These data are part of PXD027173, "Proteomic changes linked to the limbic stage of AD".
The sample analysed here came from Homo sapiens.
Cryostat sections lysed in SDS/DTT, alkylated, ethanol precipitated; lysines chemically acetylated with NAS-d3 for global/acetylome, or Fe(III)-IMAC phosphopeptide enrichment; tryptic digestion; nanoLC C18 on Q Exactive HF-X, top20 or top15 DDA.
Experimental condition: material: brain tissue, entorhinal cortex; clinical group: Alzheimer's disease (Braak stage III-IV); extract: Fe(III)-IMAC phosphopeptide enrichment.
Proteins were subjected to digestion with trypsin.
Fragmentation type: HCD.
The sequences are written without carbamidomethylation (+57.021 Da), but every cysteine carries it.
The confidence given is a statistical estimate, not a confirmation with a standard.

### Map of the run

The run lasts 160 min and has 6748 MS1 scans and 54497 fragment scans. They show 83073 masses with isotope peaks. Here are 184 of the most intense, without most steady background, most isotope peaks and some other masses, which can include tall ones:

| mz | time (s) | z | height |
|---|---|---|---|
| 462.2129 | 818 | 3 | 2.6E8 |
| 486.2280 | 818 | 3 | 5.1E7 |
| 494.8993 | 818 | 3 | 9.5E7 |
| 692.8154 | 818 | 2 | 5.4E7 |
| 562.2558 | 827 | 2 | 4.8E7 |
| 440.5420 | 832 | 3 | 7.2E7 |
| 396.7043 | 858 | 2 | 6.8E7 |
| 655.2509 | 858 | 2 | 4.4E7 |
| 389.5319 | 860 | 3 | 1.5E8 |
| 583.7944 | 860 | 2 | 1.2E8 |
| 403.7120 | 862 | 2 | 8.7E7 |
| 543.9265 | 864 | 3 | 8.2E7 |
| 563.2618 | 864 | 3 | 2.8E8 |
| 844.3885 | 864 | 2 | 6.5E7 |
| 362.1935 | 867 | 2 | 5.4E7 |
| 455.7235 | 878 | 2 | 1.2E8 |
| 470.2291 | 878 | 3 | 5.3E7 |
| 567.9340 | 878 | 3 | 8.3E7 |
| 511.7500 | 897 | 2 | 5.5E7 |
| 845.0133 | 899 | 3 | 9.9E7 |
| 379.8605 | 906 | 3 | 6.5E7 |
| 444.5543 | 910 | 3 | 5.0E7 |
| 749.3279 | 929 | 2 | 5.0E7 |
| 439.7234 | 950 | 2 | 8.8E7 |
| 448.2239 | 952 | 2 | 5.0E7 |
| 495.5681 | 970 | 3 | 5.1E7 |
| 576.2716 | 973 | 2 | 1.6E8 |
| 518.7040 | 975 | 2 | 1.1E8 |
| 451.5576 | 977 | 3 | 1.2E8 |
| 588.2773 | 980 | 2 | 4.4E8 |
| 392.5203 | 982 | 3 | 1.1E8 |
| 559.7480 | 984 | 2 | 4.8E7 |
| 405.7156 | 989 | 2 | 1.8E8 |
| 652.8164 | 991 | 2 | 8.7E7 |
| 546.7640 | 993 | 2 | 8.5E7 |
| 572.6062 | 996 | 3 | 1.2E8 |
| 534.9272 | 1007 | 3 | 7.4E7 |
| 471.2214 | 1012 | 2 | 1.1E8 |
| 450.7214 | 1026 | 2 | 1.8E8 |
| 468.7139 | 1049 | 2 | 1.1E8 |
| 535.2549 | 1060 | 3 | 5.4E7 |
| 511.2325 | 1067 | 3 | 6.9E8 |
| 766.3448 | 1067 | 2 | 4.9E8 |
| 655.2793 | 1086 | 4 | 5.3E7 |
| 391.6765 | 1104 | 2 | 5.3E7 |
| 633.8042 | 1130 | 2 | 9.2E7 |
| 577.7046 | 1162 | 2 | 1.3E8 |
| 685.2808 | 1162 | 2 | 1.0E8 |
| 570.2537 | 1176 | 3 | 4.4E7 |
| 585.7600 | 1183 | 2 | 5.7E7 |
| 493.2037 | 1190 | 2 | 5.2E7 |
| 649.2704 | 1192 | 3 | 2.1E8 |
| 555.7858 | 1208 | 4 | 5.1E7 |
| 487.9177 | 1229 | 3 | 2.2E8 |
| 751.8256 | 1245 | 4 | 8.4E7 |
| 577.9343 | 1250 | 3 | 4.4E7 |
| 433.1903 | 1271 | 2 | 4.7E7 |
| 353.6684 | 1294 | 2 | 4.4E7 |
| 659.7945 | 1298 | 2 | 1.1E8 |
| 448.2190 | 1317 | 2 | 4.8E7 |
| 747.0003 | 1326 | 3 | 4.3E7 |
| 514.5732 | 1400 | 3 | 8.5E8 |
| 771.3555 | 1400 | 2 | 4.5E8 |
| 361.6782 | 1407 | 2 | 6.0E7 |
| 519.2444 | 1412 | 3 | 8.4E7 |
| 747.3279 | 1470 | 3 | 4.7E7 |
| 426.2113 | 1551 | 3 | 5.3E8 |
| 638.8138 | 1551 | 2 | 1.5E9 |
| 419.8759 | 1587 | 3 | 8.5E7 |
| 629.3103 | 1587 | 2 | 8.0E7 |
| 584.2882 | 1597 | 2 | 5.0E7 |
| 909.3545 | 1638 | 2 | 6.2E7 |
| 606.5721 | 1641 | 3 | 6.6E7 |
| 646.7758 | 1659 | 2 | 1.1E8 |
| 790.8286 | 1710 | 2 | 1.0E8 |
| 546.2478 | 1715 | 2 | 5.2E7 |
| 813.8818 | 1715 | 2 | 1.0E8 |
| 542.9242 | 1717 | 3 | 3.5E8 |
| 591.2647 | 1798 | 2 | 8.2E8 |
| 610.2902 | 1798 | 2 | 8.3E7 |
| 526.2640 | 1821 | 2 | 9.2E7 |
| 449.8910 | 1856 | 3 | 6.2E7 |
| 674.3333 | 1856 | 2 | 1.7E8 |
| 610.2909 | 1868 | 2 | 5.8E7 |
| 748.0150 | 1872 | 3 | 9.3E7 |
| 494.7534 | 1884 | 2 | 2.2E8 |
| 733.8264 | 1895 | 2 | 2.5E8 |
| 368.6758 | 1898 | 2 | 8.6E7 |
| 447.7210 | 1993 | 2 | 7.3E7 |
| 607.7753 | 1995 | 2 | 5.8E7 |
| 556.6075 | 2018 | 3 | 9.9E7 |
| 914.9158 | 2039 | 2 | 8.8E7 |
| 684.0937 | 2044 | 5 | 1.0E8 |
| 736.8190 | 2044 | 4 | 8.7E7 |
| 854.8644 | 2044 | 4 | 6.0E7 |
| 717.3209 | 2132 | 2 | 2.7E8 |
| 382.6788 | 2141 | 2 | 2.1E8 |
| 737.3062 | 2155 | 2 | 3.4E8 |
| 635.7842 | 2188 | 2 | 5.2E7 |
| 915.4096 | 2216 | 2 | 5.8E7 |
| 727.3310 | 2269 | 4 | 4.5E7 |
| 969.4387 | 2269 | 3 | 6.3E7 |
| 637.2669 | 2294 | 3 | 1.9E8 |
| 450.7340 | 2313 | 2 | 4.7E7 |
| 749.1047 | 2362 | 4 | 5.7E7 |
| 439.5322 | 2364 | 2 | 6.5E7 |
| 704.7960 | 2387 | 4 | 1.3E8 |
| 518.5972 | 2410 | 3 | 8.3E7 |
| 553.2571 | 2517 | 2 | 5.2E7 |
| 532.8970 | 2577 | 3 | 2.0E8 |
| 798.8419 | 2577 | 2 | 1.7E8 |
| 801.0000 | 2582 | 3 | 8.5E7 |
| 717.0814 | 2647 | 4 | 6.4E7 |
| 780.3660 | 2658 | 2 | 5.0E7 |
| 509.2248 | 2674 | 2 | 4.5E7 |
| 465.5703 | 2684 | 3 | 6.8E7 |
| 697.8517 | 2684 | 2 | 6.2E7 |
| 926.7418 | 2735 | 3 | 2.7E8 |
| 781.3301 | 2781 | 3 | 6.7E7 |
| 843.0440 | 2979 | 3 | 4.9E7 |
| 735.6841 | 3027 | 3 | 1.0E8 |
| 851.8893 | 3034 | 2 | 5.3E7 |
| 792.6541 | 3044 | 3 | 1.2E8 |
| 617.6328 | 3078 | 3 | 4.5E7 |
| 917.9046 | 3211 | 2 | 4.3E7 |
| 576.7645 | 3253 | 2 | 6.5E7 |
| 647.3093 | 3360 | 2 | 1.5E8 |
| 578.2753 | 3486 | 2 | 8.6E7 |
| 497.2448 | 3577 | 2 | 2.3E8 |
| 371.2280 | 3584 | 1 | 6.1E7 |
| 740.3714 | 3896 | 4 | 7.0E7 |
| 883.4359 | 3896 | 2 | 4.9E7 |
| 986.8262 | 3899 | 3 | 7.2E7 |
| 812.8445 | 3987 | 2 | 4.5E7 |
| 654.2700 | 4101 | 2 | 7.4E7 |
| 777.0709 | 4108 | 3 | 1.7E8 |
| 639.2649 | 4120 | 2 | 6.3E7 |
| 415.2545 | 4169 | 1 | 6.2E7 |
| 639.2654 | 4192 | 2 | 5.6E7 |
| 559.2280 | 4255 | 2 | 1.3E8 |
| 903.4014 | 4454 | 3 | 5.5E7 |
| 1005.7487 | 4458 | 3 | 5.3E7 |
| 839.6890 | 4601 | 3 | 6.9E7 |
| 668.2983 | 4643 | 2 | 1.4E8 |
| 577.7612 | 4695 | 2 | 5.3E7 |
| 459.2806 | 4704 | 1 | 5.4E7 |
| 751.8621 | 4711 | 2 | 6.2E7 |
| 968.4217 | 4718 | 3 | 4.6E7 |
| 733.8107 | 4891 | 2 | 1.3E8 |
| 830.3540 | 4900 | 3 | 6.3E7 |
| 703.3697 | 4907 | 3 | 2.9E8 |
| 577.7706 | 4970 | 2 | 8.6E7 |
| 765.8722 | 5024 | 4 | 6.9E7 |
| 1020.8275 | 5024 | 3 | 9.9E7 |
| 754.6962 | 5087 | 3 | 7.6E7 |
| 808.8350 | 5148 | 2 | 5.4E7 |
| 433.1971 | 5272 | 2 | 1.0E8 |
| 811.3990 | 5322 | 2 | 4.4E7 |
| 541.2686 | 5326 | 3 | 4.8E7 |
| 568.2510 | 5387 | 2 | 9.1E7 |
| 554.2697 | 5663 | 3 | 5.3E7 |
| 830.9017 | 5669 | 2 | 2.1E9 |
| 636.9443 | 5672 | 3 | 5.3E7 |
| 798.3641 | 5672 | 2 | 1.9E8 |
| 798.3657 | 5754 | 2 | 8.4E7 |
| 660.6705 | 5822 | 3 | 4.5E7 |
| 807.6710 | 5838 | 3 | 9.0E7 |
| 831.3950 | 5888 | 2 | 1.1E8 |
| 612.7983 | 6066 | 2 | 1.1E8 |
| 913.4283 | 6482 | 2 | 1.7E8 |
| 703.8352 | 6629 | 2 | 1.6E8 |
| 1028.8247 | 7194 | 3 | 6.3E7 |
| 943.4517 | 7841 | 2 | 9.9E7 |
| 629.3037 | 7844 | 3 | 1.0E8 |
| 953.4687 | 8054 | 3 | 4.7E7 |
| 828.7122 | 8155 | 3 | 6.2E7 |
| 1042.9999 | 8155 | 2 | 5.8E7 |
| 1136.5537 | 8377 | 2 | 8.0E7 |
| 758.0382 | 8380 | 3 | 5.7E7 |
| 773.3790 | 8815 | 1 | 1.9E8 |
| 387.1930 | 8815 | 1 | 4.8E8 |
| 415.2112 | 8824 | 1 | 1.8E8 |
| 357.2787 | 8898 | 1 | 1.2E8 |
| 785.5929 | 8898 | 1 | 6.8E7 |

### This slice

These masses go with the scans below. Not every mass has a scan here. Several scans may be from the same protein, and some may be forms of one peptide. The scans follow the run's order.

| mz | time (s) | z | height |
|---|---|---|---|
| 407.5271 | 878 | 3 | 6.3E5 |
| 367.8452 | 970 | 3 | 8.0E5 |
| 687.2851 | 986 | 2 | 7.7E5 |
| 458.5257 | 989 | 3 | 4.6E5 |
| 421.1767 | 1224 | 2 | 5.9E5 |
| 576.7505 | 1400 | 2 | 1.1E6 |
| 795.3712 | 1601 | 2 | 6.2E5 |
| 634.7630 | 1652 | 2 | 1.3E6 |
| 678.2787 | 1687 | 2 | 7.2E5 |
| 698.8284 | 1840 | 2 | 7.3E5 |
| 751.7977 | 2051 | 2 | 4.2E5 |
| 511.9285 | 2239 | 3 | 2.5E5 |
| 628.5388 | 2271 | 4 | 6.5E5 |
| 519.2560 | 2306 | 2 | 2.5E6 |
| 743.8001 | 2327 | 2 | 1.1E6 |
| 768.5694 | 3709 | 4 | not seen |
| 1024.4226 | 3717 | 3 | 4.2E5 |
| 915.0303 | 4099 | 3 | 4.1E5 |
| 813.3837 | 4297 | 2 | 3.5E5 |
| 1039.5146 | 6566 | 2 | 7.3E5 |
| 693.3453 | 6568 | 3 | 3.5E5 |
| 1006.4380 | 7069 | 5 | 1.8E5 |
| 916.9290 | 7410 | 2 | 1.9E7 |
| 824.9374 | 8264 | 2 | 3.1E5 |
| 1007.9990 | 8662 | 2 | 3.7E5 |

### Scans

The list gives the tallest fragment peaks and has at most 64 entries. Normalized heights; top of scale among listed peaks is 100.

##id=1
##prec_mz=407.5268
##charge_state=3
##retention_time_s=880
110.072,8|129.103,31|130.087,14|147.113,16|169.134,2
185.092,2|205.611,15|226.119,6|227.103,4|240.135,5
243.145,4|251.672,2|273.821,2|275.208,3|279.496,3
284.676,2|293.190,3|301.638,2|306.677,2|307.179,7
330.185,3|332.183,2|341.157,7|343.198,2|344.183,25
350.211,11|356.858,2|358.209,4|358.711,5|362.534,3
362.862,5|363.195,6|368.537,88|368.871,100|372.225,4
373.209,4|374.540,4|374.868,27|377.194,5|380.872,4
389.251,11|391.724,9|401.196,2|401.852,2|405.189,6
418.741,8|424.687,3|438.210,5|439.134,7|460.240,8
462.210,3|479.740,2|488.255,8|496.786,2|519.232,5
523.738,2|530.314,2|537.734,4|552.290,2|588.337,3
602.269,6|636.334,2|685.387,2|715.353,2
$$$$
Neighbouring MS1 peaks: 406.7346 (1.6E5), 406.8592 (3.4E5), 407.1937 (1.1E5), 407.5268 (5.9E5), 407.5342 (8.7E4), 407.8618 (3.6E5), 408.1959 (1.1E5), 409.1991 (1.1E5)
Peak annotations:
  129.103 y1-H2O
  374.868 prec-H3PO4^3+
  147.113 y1
  130.087 y1-NH3
  391.724 y7^2+
  460.240 y4
  439.134 b3
  341.157 b3-H3PO4
  438.210 b4-H3PO4
  373.209 y3
  537.734 b9^2+
  424.687 b7^2+
  588.337 y5
  401.852 prec-NH3^3+
  685.387 y6
  332.183 b6-H3PO4^2+
  343.198 y6^2+
  636.334 PPKSPE internal
Plausible peptides: {"DRS[+79.9663]PPKSPEK": 0.99}

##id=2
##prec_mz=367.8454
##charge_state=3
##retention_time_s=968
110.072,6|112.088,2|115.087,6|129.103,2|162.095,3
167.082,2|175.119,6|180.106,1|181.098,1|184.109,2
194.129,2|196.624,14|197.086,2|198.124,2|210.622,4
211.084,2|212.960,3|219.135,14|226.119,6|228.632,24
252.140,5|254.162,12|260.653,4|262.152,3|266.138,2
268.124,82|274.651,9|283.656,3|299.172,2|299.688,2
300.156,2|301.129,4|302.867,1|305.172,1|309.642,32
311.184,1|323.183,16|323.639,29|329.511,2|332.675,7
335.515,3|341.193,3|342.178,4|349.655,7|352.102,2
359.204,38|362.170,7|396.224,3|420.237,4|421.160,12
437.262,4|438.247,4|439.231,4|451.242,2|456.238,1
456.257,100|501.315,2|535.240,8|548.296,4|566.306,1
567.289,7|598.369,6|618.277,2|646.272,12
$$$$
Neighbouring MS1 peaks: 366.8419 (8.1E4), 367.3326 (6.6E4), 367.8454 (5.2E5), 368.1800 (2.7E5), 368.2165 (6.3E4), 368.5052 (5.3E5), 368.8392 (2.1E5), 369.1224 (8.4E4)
Peak annotations:
  456.257 y4
  359.204 y3
  323.639 b5^2+
  228.632 y4^2+
  323.183 b3-H3PO4
  421.160 b3
  646.272 b5
  254.162 b2
  274.651 b5-H3PO4^2+
  362.170 prec-NH3^3+
  332.675 y6-NH3^2+
  567.289 y5-NH3
  175.119 y1
  226.119 PQ internal
  438.247 y4-H2O
  439.231 y4-NH3
  210.622 b4-H3PO4^2+
  548.296 b5-H3PO4
  420.237 b4-H3PO4
  342.178 y3-NH3
  283.656 y5-H2O^2+
  162.095 b3-H3PO4^2+
  341.193 y3-H2O
  262.152 y2
  618.277 a5
  211.084 b3^2+
  198.124 PQ-CO internal
  112.088 R-NH3 immonium
  180.106 y3^2+
  566.306 y5-H2O
Plausible peptides: {"PRS[+79.9663]PQPPSR": 0.85, "other": 0.15}

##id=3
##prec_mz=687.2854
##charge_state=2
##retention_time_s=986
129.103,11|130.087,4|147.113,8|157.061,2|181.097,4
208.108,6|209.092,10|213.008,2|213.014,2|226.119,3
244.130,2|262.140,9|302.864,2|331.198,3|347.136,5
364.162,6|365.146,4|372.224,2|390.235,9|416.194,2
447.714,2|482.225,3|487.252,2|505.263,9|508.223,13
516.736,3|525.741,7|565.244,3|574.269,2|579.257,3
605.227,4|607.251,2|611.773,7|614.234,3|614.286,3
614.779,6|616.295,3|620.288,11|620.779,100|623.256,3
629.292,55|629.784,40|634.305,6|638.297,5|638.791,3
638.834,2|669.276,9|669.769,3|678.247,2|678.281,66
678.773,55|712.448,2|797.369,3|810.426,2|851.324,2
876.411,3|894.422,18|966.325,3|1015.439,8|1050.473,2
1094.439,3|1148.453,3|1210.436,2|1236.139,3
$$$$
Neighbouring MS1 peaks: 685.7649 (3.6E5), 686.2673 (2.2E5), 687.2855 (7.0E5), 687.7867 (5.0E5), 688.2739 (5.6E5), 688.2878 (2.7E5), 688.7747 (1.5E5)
Peak annotations:
  678.281 prec-H2O^2+
  678.773 prec-NH3^2+
  894.422 y7
  129.103 y1-H2O
  209.092 b2-NH3
  262.140 y2
  390.235 y3
  505.263 y4
  147.113 y1
  525.741 y9-H3PO4^2+
  208.108 b2-H2O
  634.305 y5
  638.297 prec-H3PO4^2+
  130.087 y1-NH3
  605.227 b10-H2O^2+
  565.244 b10-H3PO4^2+
  482.225 y8-H3PO4^2+
  797.369 y6
  876.411 y7-H2O
  966.325 b8-H2O
  614.234 b10^2+
  616.295 y5-H2O
  226.119 b2
  1148.453 y9
  623.256 y10^2+
  1050.473 y9-H3PO4
  574.269 y10-H3PO4^2+
  1210.436 b10-NH3
  244.130 y2-H2O
  487.252 y4-H2O
  447.714 y7^2+
  372.224 y3-H2O
Plausible peptides: {"QPSS[+79.9663]PYEDKDK": 0.98}

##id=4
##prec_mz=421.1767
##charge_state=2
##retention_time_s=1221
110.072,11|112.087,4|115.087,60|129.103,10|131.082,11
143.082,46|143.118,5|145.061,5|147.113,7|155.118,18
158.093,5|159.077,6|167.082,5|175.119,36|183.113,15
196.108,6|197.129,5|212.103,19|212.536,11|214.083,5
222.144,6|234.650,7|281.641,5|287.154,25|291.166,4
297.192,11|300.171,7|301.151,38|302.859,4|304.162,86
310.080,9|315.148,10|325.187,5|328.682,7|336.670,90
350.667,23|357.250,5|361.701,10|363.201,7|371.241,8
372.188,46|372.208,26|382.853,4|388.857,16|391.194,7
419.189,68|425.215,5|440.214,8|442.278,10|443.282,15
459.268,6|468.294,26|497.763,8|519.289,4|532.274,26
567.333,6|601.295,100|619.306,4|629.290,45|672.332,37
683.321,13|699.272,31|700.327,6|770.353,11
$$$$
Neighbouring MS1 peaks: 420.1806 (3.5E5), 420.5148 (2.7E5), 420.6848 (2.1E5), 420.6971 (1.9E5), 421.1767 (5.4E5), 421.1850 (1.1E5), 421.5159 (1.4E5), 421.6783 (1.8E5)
Peak annotations:
  601.295 y5-H3PO4
  336.670 y6-H3PO4^2+
  304.162 y2
  419.189 y3
  115.087 a2
  372.188 prec-H3PO4^2+
  143.082 b2
  301.151 y5-H3PO4^2+
  672.332 y6-H3PO4
  175.119 y1
  699.272 y5
  532.274 y4
  212.103 b3-H3PO4
  310.080 b3
  440.214 b5-H3PO4
  158.093 y1-NH3
  325.187 b4-H3PO4
  112.087 R-NH3 immonium
Plausible peptides: {"AAS[+79.9663]LDER": 0.99}

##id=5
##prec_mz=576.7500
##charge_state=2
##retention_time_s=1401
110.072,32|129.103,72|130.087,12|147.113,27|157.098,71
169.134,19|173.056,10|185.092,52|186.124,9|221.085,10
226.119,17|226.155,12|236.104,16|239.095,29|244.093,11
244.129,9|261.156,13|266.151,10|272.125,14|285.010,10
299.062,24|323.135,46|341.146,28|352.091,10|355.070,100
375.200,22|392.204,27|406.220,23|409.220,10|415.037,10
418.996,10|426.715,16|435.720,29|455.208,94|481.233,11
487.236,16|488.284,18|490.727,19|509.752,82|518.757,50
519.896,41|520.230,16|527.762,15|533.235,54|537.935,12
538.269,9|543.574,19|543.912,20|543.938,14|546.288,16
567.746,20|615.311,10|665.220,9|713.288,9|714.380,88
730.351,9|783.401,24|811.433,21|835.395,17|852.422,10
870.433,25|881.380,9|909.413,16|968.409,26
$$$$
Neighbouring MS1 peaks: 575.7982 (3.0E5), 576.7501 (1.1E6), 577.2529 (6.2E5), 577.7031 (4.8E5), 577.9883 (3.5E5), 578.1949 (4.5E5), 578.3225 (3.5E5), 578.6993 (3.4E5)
Peak annotations:
  714.380 y6
  129.103 y1-H2O
  157.098 a2
  533.235 y9^2+
  185.092 b2
  435.720 y8-H3PO4^2+
  341.146 b4-H3PO4
  392.204 y7-H3PO4^2+
  147.113 y1
  968.409 y8
  870.433 y8-H3PO4
  783.401 y7-H3PO4
  375.200 y3
  567.746 prec-H2O^2+
  488.284 y4
  527.762 prec-H3PO4^2+
  272.125 b3
  261.156 y2
  130.087 y1-NH3
  352.091 PSS[+79.9663] internal
  244.129 a3
  881.380 y7
  665.220 b6
Plausible peptides: {"SPSS[+79.9663]PELNNK": 0.99}

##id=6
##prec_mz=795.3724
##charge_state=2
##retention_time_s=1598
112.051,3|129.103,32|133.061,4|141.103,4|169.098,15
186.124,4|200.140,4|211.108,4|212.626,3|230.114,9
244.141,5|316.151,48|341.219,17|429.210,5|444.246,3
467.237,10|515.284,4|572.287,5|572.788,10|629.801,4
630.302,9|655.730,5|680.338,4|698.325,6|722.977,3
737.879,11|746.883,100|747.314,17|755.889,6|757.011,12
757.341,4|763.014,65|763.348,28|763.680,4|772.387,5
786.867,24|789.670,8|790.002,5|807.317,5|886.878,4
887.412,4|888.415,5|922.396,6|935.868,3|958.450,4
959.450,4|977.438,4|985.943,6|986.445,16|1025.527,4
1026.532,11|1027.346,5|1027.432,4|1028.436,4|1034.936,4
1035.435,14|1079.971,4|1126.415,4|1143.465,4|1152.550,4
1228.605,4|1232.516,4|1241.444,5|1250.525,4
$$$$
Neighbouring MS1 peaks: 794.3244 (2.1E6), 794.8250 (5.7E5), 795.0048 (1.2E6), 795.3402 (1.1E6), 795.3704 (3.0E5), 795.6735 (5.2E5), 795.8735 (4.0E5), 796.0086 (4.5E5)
Peak annotations: nothing assigned
Plausible peptides: no peptide assigned

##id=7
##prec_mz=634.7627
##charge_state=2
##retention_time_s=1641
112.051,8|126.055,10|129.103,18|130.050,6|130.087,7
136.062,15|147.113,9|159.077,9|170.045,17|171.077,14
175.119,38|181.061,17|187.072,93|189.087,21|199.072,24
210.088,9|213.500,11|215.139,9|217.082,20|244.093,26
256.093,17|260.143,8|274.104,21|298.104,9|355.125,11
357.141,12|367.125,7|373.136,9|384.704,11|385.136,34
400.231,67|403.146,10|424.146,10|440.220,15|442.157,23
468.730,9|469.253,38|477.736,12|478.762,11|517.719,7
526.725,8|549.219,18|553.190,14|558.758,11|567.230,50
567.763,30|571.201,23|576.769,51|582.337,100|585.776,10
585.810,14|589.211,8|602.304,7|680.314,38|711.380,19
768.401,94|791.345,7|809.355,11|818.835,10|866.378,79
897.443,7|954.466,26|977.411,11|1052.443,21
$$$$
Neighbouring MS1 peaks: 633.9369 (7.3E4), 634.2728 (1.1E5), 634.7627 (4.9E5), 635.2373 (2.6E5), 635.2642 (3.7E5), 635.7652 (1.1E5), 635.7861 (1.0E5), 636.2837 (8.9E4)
Peak annotations:
  582.337 y5-H3PO4
  768.401 y7-H3PO4
  187.072 GE internal
  866.378 y7
  400.231 y3
  567.230 y4
  175.119 y1
  680.314 y5
  469.253 y4-H3PO4
  385.136 b4-H2O
  244.093 GEG internal
  954.466 y9-H3PO4
  199.072 b2-H2O
  571.201 b6-H2O
  442.157 b5-H2O
  1052.443 y9
  274.104 b3
  189.087 a2
  217.082 b2
  711.380 y6-H3PO4
  549.219 y4-H2O
  256.093 b3-H2O
  477.736 y9-H3PO4^2+
  384.704 y7-H3PO4^2+
  809.355 y6
  977.411 y8-H2O
  585.776 prec-H3PO4^2+
  403.146 b4
  373.136 GEGE internal
  159.077 GE-CO internal
  589.211 b6
  526.725 y9^2+
  517.719 y9-H2O^2+
  897.443 y8-H3PO4
  791.345 y6-H2O
Plausible peptides: {"ESGEGEIS[+79.9663]PQR": 0.99}

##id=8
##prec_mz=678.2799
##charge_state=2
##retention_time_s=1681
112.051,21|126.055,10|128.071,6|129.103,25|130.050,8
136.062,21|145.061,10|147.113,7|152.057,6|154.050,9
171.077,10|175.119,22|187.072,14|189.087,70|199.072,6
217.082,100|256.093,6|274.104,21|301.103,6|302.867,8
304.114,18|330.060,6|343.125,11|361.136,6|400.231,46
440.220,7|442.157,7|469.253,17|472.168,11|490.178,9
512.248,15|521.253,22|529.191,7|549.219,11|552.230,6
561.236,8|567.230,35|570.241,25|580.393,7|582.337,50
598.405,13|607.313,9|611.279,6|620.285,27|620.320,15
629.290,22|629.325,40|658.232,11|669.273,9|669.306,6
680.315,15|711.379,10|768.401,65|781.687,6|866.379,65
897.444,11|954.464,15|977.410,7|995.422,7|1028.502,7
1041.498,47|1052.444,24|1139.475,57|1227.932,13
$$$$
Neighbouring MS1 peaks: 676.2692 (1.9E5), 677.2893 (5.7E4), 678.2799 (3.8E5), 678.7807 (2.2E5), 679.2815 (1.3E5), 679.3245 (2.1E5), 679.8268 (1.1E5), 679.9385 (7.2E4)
Relative to scan 7, the neutral mass is about 87.03 Da heavier. Shared peaks include scan 7's y1, y3, y4, y5, y7 and y9. Moved by the same mass, divided by the ion's charge: that scan's b2 to 304.114 (b3 here), b3 to 361.136 (b4 here), b4 to 490.178 (b5 here), y9^2+ to 570.241 (y10^2+ here).
Peak annotations:
  217.082 b2
  189.087 a2
  768.401 y7-H3PO4
  866.379 y7
  1139.475 y10
  582.337 y5-H3PO4
  1041.498 y10-H3PO4
  400.231 y3
  567.230 y4
  570.241 y10^2+
  1052.444 y9
  175.119 y1
  629.290 prec-H3PO4^2+
  521.253 y10-H3PO4^2+
  274.104 ESG internal
  304.114 b3
  469.253 y4-H3PO4
  954.464 y9-H3PO4
  680.315 y5
  187.072 GE internal
  343.125 b4-H2O
  549.219 y4-H2O
  472.168 b5-H2O
  897.444 y8-H3PO4
  658.232 b7-H2O
  145.061 SG internal
  711.379 y6-H3PO4
  490.178 b5
  669.273 prec-H2O^2+
  561.236 y10-H2O^2+
  995.422 y8
  977.410 y8-H2O
  529.191 b6-H2O
  256.093 ESG-H2O internal
  361.136 b4
  199.072 b2-H2O
Plausible peptides: {"SESGEGEIS[+79.9663]PQR": 0.99}

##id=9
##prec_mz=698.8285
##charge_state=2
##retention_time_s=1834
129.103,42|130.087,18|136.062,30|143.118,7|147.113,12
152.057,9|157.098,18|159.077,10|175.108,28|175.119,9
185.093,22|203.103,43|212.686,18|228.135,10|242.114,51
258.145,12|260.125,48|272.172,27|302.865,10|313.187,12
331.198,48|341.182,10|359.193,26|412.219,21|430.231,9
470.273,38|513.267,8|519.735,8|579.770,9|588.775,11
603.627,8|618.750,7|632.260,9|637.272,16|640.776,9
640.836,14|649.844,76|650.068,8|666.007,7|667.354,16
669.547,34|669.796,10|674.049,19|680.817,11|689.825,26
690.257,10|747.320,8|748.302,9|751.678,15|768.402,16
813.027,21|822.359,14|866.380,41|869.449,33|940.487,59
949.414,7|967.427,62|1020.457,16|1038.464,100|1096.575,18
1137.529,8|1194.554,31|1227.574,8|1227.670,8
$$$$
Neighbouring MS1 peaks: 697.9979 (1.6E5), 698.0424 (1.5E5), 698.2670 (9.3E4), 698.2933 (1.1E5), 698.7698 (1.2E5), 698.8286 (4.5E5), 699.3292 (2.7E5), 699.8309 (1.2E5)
Peak annotations:
  1038.464 y9
  649.844 prec-H3PO4^2+
  967.427 y8
  940.487 y9-H3PO4
  242.114 b3-H2O
  260.125 b3
  331.198 a4
  203.103 b2
  129.103 GV-CO internal
  866.380 y7
  470.273 y4
  869.449 y8-H3PO4
  1194.554 y11
  175.108 a2
  272.172 y2
  359.193 b4
  689.825 prec-H2O^2+
  185.093 b2-H2O
  412.219 b5-H2O
  1096.575 y11-H3PO4
  157.098 GV internal
  637.272 y5
  1020.457 y9-H2O
  768.402 y7-H3PO4
  667.354 y6-H3PO4
  258.145 TGV internal
  588.775 y11-H2O^2+
  341.182 b4-H2O
  228.135 GVA internal
  159.077 TG internal
  175.119 y1
  430.231 b5
  748.302 y6-NH3
  513.267 b6-H2O
  519.735 y9^2+
  1137.529 y10
  747.320 y6-H2O
  949.414 y8-H2O
Plausible peptides: {"TTGVATTQS[+79.9663]PTPR": 0.98}

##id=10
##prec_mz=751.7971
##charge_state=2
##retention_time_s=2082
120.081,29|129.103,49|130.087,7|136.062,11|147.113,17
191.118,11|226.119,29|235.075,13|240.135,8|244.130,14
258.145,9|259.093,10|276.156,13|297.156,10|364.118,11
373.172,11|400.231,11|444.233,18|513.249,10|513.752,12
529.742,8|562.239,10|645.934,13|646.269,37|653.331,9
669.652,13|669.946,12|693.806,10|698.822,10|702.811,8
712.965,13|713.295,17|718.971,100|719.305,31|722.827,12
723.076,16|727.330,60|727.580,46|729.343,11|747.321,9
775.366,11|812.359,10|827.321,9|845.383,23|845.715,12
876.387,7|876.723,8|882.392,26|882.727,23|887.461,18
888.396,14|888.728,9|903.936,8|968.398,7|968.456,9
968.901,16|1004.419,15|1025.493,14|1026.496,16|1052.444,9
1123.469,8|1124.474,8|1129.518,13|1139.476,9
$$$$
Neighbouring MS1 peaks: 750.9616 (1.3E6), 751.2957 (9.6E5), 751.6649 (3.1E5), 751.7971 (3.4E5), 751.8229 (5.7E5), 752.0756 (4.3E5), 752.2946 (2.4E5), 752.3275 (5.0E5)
Peak annotations: nothing assigned
Plausible peptides: no reliable match

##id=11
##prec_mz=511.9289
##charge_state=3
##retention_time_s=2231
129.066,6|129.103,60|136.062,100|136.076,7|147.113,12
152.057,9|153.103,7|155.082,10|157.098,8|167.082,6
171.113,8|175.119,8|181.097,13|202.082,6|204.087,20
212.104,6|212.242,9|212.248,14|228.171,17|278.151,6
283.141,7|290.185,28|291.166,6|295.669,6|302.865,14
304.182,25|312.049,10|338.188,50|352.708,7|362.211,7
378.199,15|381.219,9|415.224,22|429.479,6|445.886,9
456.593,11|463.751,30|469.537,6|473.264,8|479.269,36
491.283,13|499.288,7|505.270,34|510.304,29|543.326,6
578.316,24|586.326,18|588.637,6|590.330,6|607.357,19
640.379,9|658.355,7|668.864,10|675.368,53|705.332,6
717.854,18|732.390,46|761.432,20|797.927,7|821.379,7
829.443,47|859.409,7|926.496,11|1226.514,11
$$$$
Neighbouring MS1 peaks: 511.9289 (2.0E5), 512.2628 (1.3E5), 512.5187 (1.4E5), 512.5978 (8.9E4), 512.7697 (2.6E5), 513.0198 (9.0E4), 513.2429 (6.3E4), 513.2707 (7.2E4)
Peak annotations:
  129.103 y1-H2O
  675.368 y7
  338.188 y7^2+
  829.443 y9
  732.390 y8
  479.269 prec-H3PO4^3+
  505.270 y11-H3PO4^2+
  463.751 y10^2+
  510.304 b5-H3PO4
  304.182 b6-H3PO4^2+
  578.316 y6
  415.224 y9^2+
  761.432 b8-H3PO4
  607.357 b6-H3PO4
  717.854 y14^2+
  228.171 b2
  378.199 y4
  491.283 y5
  147.113 y1
  926.496 y10
  155.082 PG internal
  668.864 y14-H3PO4^2+
  381.219 b8-H3PO4^2+
  859.409 b8
  352.708 b7-H3PO4^2+
  291.166 y3
  705.332 b6
Plausible peptides: {"VKAQT[+79.9663]PPGPSLSGSK": 0.99}

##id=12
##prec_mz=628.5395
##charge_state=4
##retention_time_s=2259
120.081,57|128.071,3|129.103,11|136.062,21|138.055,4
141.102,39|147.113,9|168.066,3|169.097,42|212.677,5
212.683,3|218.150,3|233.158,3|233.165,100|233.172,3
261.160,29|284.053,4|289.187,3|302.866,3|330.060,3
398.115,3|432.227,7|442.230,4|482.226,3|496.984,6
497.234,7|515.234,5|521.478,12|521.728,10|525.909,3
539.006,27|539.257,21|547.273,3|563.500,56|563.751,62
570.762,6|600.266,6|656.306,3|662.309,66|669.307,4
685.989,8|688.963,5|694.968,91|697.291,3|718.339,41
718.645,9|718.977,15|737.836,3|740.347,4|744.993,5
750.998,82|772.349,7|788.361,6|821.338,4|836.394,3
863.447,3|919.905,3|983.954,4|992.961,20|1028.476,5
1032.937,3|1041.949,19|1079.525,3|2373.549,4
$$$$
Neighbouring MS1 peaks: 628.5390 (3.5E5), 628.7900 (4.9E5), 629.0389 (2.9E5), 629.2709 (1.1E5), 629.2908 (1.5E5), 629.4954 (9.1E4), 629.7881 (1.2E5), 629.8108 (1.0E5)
Peak annotations:
  233.165 a2
  694.968 y18^3+
  750.998 y20^3+
  563.751 y20^4+ iso1
  120.081 F immonium
  563.500 y20^4+
  169.097 PA internal
  141.102 PA-CO internal
  261.160 b2
  992.961 y18-H3PO4^2+
  1041.949 y18^2+
  718.977 y19^3+ iso1
  129.103 y1-H2O
  718.645 y19^3+
  147.113 y1
  432.227 y8^2+
  772.349 y14-H3PO4^2+
  600.266 y21^4+
  1028.476 y19-H3PO4^2+
  669.307 y12^2+
  442.230 PSEK internal
  821.338 y14^2+
  737.836 y13^2+
  836.394 y15-H3PO4^2+
  1079.525 y10
  218.150 y2
  547.273 y5
  289.187 y3
  863.447 y8
  1032.937 y18-H2O^2+
  482.226 PAPSE internal
Plausible peptides: {"LFPAPSEKS[+79.9663]HEETDSTKEEAAK": 0.98}

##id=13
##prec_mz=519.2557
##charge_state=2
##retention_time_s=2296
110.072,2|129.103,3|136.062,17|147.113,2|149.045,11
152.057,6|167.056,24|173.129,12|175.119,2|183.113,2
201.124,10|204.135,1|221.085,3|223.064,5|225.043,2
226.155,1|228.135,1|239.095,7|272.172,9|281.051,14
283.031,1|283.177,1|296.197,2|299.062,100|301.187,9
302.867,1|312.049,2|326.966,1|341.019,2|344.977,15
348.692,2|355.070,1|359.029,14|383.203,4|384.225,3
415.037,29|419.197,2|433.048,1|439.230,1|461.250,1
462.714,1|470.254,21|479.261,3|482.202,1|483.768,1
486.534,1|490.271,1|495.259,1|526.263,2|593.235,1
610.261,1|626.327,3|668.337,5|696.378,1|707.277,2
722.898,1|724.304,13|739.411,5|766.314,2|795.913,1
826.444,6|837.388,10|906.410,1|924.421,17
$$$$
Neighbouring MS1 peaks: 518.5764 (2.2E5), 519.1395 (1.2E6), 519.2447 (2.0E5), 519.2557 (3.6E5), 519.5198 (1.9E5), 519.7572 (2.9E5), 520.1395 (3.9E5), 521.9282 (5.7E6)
Peak annotations:
  924.421 y8
  724.304 y6
  173.129 a2
  837.388 y7
  201.124 b2
  301.187 y3
  826.444 y8-H3PO4
  739.411 y7-H3PO4
  626.327 y6-H3PO4
  384.225 y4-H3PO4
  129.103 y1-H2O
  296.197 b3-H2O
  419.197 y7^2+
  147.113 y1
  707.277 y6-NH3
  183.113 b2-H2O
  906.410 y8-H2O
  204.135 y2
  462.714 y8^2+
  482.202 y4
  610.261 y5
  593.235 y5-NH3
  283.177 y3-H2O
Plausible peptides: {"ISINQT[+79.9663]PGK": 0.99}

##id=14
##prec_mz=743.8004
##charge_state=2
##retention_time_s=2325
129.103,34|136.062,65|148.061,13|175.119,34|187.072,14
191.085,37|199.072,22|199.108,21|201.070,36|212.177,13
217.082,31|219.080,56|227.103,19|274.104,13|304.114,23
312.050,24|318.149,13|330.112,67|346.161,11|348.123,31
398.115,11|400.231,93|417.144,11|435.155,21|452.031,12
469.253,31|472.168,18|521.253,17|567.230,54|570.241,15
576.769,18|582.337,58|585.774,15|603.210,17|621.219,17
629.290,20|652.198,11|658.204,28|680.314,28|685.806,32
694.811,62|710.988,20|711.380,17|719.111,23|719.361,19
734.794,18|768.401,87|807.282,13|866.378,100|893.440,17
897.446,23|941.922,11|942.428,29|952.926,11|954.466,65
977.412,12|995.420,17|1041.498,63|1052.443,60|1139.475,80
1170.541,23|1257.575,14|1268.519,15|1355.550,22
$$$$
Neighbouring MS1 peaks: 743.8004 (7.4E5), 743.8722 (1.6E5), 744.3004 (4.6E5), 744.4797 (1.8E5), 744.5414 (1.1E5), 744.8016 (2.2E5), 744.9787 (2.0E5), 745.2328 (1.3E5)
Compared with scan 8, the neutral mass is about 131.04 Da heavier. The peaks in common include scan 8's y3, y4, y5, y7, y8, y9, y10 and y10^2+. Shifted by that mass: that scan's b2 to 348.123 (b3 here), b3 to 435.155 (b4 here), b5 to 621.219 (b6 here).
Peak annotations:
  866.378 y7
  400.231 y3
  768.401 y7-H3PO4
  1139.475 y10
  330.112 b3-H2O
  954.466 y9-H3PO4
  1041.498 y10-H3PO4
  694.811 prec-H3PO4^2+
  1052.443 y9
  582.337 y5-H3PO4
  219.080 b2
  567.230 y4
  191.085 a2
  201.070 b2-H2O
  175.119 y1
  217.082 SE internal
  469.253 y4-H3PO4
  348.123 b3
  680.314 y5
  304.114 SES internal
  897.446 y8-H3PO4
  1170.541 y11-H3PO4
  199.072 SE-H2O internal
  1355.550 y12
  435.155 b4
  629.290 y12-H3PO4^2+
  734.794 prec-H2O^2+
  711.380 y6-H3PO4
  521.253 y10-H3PO4^2+
  621.219 b6
  603.210 b6-H2O
  995.420 y8
  570.241 y10^2+
  585.774 y11-H3PO4^2+
  1268.519 y11
  1257.575 y12-H3PO4
  187.072 GE internal
  274.104 ESG internal
  807.282 b8
  977.412 y8-H2O
  417.144 b4-H2O
Plausible peptides: {"MSESGEGEIS[+79.9663]PQR": 0.99}

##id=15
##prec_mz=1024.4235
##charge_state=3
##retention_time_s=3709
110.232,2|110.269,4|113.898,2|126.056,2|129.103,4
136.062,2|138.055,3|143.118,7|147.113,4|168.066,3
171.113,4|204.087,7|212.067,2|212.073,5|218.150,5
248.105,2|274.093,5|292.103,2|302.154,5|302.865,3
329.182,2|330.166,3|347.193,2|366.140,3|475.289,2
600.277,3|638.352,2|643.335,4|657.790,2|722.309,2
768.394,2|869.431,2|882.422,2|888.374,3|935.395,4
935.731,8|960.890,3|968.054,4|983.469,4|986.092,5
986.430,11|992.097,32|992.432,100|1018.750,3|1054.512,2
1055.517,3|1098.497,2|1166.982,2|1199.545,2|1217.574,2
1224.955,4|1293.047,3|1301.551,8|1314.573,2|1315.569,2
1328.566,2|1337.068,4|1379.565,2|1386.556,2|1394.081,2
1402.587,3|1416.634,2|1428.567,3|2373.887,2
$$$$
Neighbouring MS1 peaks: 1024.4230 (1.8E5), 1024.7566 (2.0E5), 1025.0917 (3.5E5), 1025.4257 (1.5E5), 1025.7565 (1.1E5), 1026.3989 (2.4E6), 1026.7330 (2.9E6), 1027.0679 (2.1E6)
Peak annotations:
  143.118 a2
  302.154 b3
  218.150 y2
  983.469 y8
  147.113 y1
  643.335 b7
  129.103 y1-H2O
  171.113 b2
  330.166 y3-NH3
  600.277 y10^2+
  1018.750 prec-NH3^3+
  657.790 y11^2+
  1315.569 y11 iso1
  638.352 y5
  1199.545 y10
  1098.497 y9
  329.182 y3-H2O
  1054.512 b11
  347.193 y3
  475.289 y4
  882.422 y7
  869.431 b9
  722.309 y12^2+
  1314.573 y11
  1217.574 b12
Plausible peptides: {"GLMAGGRPEGQYS[+79.9663]EDEDTDTDEYKEAK": 0.95}

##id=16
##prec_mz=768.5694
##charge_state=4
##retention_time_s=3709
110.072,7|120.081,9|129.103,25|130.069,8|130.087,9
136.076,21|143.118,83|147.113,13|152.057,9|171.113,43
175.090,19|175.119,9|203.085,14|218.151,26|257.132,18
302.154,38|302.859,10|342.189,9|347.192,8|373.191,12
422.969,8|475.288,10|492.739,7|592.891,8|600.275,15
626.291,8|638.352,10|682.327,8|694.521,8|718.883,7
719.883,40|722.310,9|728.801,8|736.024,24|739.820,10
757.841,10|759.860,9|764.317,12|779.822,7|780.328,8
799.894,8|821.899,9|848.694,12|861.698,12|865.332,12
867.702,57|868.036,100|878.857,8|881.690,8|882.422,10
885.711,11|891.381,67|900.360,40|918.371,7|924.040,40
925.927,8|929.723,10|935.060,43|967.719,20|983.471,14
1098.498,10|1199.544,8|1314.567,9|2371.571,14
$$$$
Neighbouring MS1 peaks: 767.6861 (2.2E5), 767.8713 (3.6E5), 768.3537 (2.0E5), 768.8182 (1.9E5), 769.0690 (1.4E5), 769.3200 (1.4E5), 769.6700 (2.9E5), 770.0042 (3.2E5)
The same neutral mass as scan 15, in a different charge state and at about the same time. Recurring here: scan 15's y5, y7, y8, y9, y10, y10^2+, y11 and y12^2+.
Peak annotations:
  143.118 a2
  171.113 b2
  900.360 y23^3+
  924.040 y24^3+
  302.154 b3
  218.151 y2
  129.103 y1-H2O
  136.076 Y immonium
  967.719 y25^3+
  175.090 MA-CO internal
  600.275 y10^2+
  203.085 MA internal
  983.471 y8
  147.113 y1
  373.191 b4
  764.317 prec-NH3^4+
  475.288 y4
  1098.498 y9
  882.422 y7
  638.352 y5
  130.087 y1-NH3
  342.189 AGGR internal
  722.310 y12^2+
  1314.567 y11
  780.328 y13^2+ iso1
  347.192 y3
  878.857 y15-H3PO4^2+
  1199.544 y10
  779.822 y13^2+
Plausible peptides: {"GLMAGGRPEGQYS[+79.9663]EDEDTDTDEYKEAK": 0.95, "GLMAGGRPEGQY[+79.9663]SEDEDTDTDEYKEAK": 0.05}
Localization is not certain.

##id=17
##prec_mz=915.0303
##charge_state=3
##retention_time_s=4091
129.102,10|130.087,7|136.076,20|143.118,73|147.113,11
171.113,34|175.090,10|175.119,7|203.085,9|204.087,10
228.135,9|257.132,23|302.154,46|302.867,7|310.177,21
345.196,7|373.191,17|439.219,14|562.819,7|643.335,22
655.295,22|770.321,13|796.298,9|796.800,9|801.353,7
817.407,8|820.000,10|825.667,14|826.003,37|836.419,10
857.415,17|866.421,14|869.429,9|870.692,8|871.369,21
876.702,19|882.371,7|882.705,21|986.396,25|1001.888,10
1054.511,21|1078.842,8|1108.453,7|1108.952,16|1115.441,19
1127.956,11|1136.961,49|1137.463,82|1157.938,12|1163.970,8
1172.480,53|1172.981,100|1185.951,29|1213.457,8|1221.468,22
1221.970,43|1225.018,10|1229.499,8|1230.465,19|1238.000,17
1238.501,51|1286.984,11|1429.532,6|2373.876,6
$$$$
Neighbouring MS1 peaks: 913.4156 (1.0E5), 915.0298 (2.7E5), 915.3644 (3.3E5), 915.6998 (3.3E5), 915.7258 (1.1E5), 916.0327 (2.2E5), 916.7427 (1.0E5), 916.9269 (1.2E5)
Compared with scan 16, the neutral mass is about 328.18 Da lighter. Recurring here: scan 16's b2, b3, b4 and y1. Shifted by that mass: scan 16's y5 to 310.177 (y2 here), y8 to 655.295 (y5 here), y9 to 770.321 (y6 here), y10 to 871.369 (y7 here), y11 to 986.396 (y8 here).
Peak annotations:
  1172.981 y21-H3PO4^2+ iso1
  1137.463 y20-H3PO4^2+ iso1
  143.118 a2
  1172.480 y21-H3PO4^2+
  1136.961 y20-H3PO4^2+
  302.154 b3
  1221.970 y21^2+ iso1
  171.113 b2
  1185.951 y20^2+
  986.396 y8
  1221.468 y21^2+
  655.295 y5
  643.335 b7
  871.369 y7
  882.705 prec-H3PO4^3+ iso1
  310.177 y2
  1054.511 b11
  136.076 Y immonium
  1230.465 y10
  1115.441 y9
  1238.000 y22-H3PO4^2+
  373.191 b4
  1108.952 y19-H3PO4^2+ iso1
  439.219 y3
  770.321 y6
  147.113 y1
  1286.984 y22^2+
  1001.888 y17-H3PO4^2+
  129.102 y1-H2O
  175.090 MA-CO internal
  796.800 y13-H3PO4^2+ iso1
  203.085 MA internal
  796.298 y13-H3PO4^2+
  869.429 b9
  882.371 prec-H3PO4^3+
  345.196 a4
  1108.453 y19-H3PO4^2+
  130.087 y1-NH3
Plausible peptides: {"GLMAGGRPEGQYS[+79.9663]EDEDTDTDEYK": 0.99}

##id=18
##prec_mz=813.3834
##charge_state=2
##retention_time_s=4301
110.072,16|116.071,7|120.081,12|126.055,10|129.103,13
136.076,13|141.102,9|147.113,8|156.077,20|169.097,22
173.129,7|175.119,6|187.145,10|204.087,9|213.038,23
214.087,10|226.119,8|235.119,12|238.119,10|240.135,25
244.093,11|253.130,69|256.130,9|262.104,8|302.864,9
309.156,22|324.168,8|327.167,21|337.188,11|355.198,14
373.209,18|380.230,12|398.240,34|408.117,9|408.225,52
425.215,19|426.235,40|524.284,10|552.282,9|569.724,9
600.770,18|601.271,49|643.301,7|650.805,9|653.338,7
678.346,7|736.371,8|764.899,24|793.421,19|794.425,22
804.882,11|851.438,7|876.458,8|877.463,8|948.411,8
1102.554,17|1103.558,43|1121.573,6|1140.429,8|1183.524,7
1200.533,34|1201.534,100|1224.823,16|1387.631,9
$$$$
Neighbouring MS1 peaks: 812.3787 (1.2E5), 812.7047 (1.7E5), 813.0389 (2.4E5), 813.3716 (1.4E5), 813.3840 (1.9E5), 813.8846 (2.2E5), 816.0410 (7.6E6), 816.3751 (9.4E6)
Peak annotations:
  253.130 y2
  408.225 b5-H2O
  426.235 b5
  398.240 a5
  1200.533 y11
  240.135 b3
  309.156 b4-H2O
  169.097 b2
  327.167 b4
  156.077 y1
  425.215 y4
  793.421 y8
  600.770 y11^2+
  373.209 TAVT internal
  1102.554 y11-H3PO4
  110.072 H immonium
  355.198 PASV internal
  235.119 y2-H2O
  238.119 PAS-H2O internal
  524.284 y5
  141.102 a2
  256.130 PAS internal
  408.117 PET[+79.9663] internal
  877.463 y9-H3PO4 iso1
  324.168 y3
  876.458 y9-H3PO4
Plausible peptides: {"APASVPET[+79.9663]PTAVTAPH": 0.99}

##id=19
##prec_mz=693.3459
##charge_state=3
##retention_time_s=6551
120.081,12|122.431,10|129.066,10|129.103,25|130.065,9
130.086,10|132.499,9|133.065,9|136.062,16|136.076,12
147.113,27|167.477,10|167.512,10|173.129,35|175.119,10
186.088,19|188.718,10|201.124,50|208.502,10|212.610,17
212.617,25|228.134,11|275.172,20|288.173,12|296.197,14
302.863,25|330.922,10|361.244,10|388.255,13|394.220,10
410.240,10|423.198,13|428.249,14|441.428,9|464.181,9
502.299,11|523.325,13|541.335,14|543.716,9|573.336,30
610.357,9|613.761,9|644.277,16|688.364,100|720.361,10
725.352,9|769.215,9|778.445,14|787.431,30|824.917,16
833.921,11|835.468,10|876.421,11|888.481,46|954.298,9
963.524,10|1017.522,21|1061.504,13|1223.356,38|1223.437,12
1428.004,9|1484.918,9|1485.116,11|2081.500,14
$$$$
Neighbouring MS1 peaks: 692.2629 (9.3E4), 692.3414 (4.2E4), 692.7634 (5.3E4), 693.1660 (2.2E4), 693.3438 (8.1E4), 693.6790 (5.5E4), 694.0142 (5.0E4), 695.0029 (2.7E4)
Peak annotations:
  688.364 y6
  201.124 b2
  888.481 y8
  173.129 a2
  787.431 y7
  573.336 y5
  147.113 y1
  129.103 y1-H2O
  1017.522 y9
  275.172 y2
  186.088 GQ internal
  541.335 b6
  428.249 b5
  296.197 b3-H2O
  778.445 b9-H3PO4
  1061.504 b11
  523.325 b6-H2O
  388.255 y3
  502.299 y4
  833.921 y17-H3PO4^2+
  876.421 b9
  228.134 NL internal
  720.361 y14-H3PO4^2+
  130.086 y1-NH3
  963.524 b11-H3PO4
  410.240 b5-H2O
  394.220 y7^2+
  835.468 b10-H3PO4
  129.066 AG internal
  610.357 b7-H3PO4
Plausible peptides: {"LSLGGIS[+79.9663]PAGQETVDANLQK": 0.99}

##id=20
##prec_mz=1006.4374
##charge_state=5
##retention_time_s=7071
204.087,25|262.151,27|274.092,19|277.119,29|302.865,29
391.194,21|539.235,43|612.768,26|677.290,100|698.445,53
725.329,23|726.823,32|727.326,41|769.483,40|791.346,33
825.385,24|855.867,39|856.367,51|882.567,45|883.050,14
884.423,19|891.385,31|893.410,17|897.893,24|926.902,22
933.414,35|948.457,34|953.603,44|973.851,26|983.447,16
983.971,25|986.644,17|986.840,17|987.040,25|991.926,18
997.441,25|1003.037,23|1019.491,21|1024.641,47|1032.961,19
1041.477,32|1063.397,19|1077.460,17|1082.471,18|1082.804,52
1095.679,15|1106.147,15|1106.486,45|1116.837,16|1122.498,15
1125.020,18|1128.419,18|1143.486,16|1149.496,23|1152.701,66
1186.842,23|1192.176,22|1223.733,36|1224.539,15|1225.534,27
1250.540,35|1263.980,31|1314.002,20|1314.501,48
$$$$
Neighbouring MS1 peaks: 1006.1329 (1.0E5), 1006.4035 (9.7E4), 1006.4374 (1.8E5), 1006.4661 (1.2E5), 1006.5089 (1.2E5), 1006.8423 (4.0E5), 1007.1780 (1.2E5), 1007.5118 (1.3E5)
Peak annotations: nothing assigned
Plausible peptides: unassigned

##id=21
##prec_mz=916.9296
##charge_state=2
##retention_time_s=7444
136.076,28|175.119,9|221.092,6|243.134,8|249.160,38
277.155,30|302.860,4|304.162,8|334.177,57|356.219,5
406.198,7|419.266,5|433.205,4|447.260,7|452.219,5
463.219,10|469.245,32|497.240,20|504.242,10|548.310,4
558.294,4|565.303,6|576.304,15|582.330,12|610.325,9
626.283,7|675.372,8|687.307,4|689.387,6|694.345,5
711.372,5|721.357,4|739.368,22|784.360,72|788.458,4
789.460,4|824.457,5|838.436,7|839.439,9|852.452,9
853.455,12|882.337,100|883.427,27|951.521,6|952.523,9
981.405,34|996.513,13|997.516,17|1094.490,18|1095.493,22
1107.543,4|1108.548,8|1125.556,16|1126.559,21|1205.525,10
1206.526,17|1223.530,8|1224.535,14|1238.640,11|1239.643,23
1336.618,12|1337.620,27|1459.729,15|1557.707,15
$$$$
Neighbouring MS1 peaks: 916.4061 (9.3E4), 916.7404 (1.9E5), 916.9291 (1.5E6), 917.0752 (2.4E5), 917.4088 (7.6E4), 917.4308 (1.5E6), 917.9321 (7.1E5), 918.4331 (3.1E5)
Peak annotations: nothing assigned
Plausible peptides: no peptide assigned

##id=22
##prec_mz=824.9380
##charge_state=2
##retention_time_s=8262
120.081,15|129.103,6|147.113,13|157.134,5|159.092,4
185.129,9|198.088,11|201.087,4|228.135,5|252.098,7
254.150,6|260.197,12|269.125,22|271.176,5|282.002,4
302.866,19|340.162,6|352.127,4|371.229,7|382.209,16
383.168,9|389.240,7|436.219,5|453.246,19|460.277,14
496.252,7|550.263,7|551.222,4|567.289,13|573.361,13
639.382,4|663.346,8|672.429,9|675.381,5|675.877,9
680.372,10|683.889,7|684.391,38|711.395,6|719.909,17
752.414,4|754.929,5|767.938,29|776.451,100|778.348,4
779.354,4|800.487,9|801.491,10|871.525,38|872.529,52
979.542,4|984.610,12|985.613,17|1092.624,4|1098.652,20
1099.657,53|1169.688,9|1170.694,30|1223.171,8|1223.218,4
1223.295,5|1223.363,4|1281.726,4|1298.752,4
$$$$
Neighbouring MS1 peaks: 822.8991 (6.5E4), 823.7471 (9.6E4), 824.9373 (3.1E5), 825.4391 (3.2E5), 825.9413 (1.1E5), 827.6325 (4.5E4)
Peak annotations:
  871.525 y8
  1098.652 y10
  453.246 b5-H3PO4
  382.209 b4-H3PO4
  460.277 y4
  573.361 y5
  147.113 y1
  567.289 b6-H3PO4
  260.197 y2
  984.610 y9
  680.372 b7-H3PO4
  801.491 y7 iso1
  800.487 y7
  185.129 b2
  1169.688 y11
  672.429 y6
  389.240 y3
  683.889 y13-H3PO4^2+
  371.229 y3-H2O
  129.103 y1-H2O
  254.150 b3-H3PO4
  157.134 a2
  352.127 b3
  778.348 b7
  551.222 b5
Plausible peptides: {"LAS[+79.9663]QANIAQVLAELK": 0.99}

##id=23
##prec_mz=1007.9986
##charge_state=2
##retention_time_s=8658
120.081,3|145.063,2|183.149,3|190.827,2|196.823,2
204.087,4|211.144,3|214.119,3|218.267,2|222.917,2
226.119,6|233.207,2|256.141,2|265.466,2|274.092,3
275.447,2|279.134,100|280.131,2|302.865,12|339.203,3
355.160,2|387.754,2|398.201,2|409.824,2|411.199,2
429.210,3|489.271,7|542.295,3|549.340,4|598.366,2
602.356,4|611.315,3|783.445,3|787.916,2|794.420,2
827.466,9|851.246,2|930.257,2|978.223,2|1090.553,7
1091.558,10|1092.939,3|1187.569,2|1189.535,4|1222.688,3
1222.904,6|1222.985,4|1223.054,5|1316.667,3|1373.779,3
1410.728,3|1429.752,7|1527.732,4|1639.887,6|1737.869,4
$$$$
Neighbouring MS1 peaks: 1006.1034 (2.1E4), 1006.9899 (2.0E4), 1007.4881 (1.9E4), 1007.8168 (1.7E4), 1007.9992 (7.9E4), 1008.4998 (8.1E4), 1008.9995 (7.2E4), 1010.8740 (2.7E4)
Peak annotations:
  279.134 y2
  827.466 y7
  489.271 y4
  1090.553 b11-H3PO4
  226.119 PQ internal
  602.356 y5
  549.340 PLPQL internal
  214.119 b2
  611.315 b6-H3PO4
  339.203 LPQ internal
  211.144 PL internal
  542.295 b5
  183.149 PL-CO internal
  429.210 b4
  411.199 b4-H2O
Plausible peptides: {"NVSQLS[+79.9663]PDGPLPQLPLPY": 0.90}

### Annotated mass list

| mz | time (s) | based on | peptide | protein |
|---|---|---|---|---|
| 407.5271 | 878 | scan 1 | DRS[+79.9663]PPKSPEK | SRRM2 |
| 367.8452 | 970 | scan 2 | PRS[+79.9663]PQPPSR | - |
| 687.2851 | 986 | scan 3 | QPSS[+79.9663]PYEDKDK | SRRM2 |
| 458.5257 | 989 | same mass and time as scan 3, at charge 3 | QPSS[+79.9663]PYEDKDK | SRRM2 |
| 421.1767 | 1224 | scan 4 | AAS[+79.9663]LDER | SPEG |
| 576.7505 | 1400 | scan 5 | SPSS[+79.9663]PELNNK | SRRM2 |
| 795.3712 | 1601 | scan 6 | unknown | - |
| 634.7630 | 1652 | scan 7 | ESGEGEIS[+79.9663]PQR | LMO7 |
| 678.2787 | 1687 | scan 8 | SESGEGEIS[+79.9663]PQR | LMO7 |
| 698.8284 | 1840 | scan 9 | TTGVATTQS[+79.9663]PTPR | LMO7 |
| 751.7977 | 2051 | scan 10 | unknown | - |
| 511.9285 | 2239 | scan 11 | VKAQT[+79.9663]PPGPSLSGSK | SRRM2 |
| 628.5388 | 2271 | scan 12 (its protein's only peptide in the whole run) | LFPAPSEKS[+79.9663]HEETDSTKEEAAK | SCG3 (rests on one peptide) |
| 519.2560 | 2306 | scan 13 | ISINQT[+79.9663]PGK | LMO7 |
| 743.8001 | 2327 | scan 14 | MSESGEGEIS[+79.9663]PQR | LMO7 |
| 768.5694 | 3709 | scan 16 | GLMAGGRPEGQYS[+79.9663]EDEDTDTDEYKEAK (site uncertain) | RIC8A |
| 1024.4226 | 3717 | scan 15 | GLMAGGRPEGQYS[+79.9663]EDEDTDTDEYKEAK | RIC8A |
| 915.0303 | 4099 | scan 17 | GLMAGGRPEGQYS[+79.9663]EDEDTDTDEYK | RIC8A |
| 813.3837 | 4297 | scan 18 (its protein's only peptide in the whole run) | APASVPET[+79.9663]PTAVTAPH | ABHD16A (rests on one peptide) |
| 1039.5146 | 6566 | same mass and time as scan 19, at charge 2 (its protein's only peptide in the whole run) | LSLGGIS[+79.9663]PAGQETVDANLQK | MTX3 (rests on one peptide) |
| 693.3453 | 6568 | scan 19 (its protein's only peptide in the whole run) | LSLGGIS[+79.9663]PAGQETVDANLQK | MTX3 (rests on one peptide) |
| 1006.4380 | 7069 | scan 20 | unknown | - |
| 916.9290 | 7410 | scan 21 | unknown | - |
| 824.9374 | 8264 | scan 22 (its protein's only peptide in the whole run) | LAS[+79.9663]QANIAQVLAELK | AP1B1 (or a close relative) (rests on one peptide) |
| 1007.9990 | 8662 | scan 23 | NVSQLS[+79.9663]PDGPLPQLPLPY | TRAPPC8 |

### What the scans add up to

- Scans 1, 3, 5 and 11: 4 peptides of Serine/arginine repetitive matrix protein 2 (SRRM2, Q9UQ35). These scans cover residues 330-340, 402-411, 999-1013 and 1499-1508 of its 2752 residues.
- Scans 7, 8, 9, 13 and 14: 5 peptides of LIM domain only protein 7 (LMO7, Q8WWI1). These scans cover residues 1017-1029, 1043-1051 and 1578-1590 of its 1683 residues.
- Scans 15, 16 and 17: 2 peptides of Chaperone Ric-8A (RIC8A, Q9NPQ8). These scans cover residues 424-450 of its 531 residues.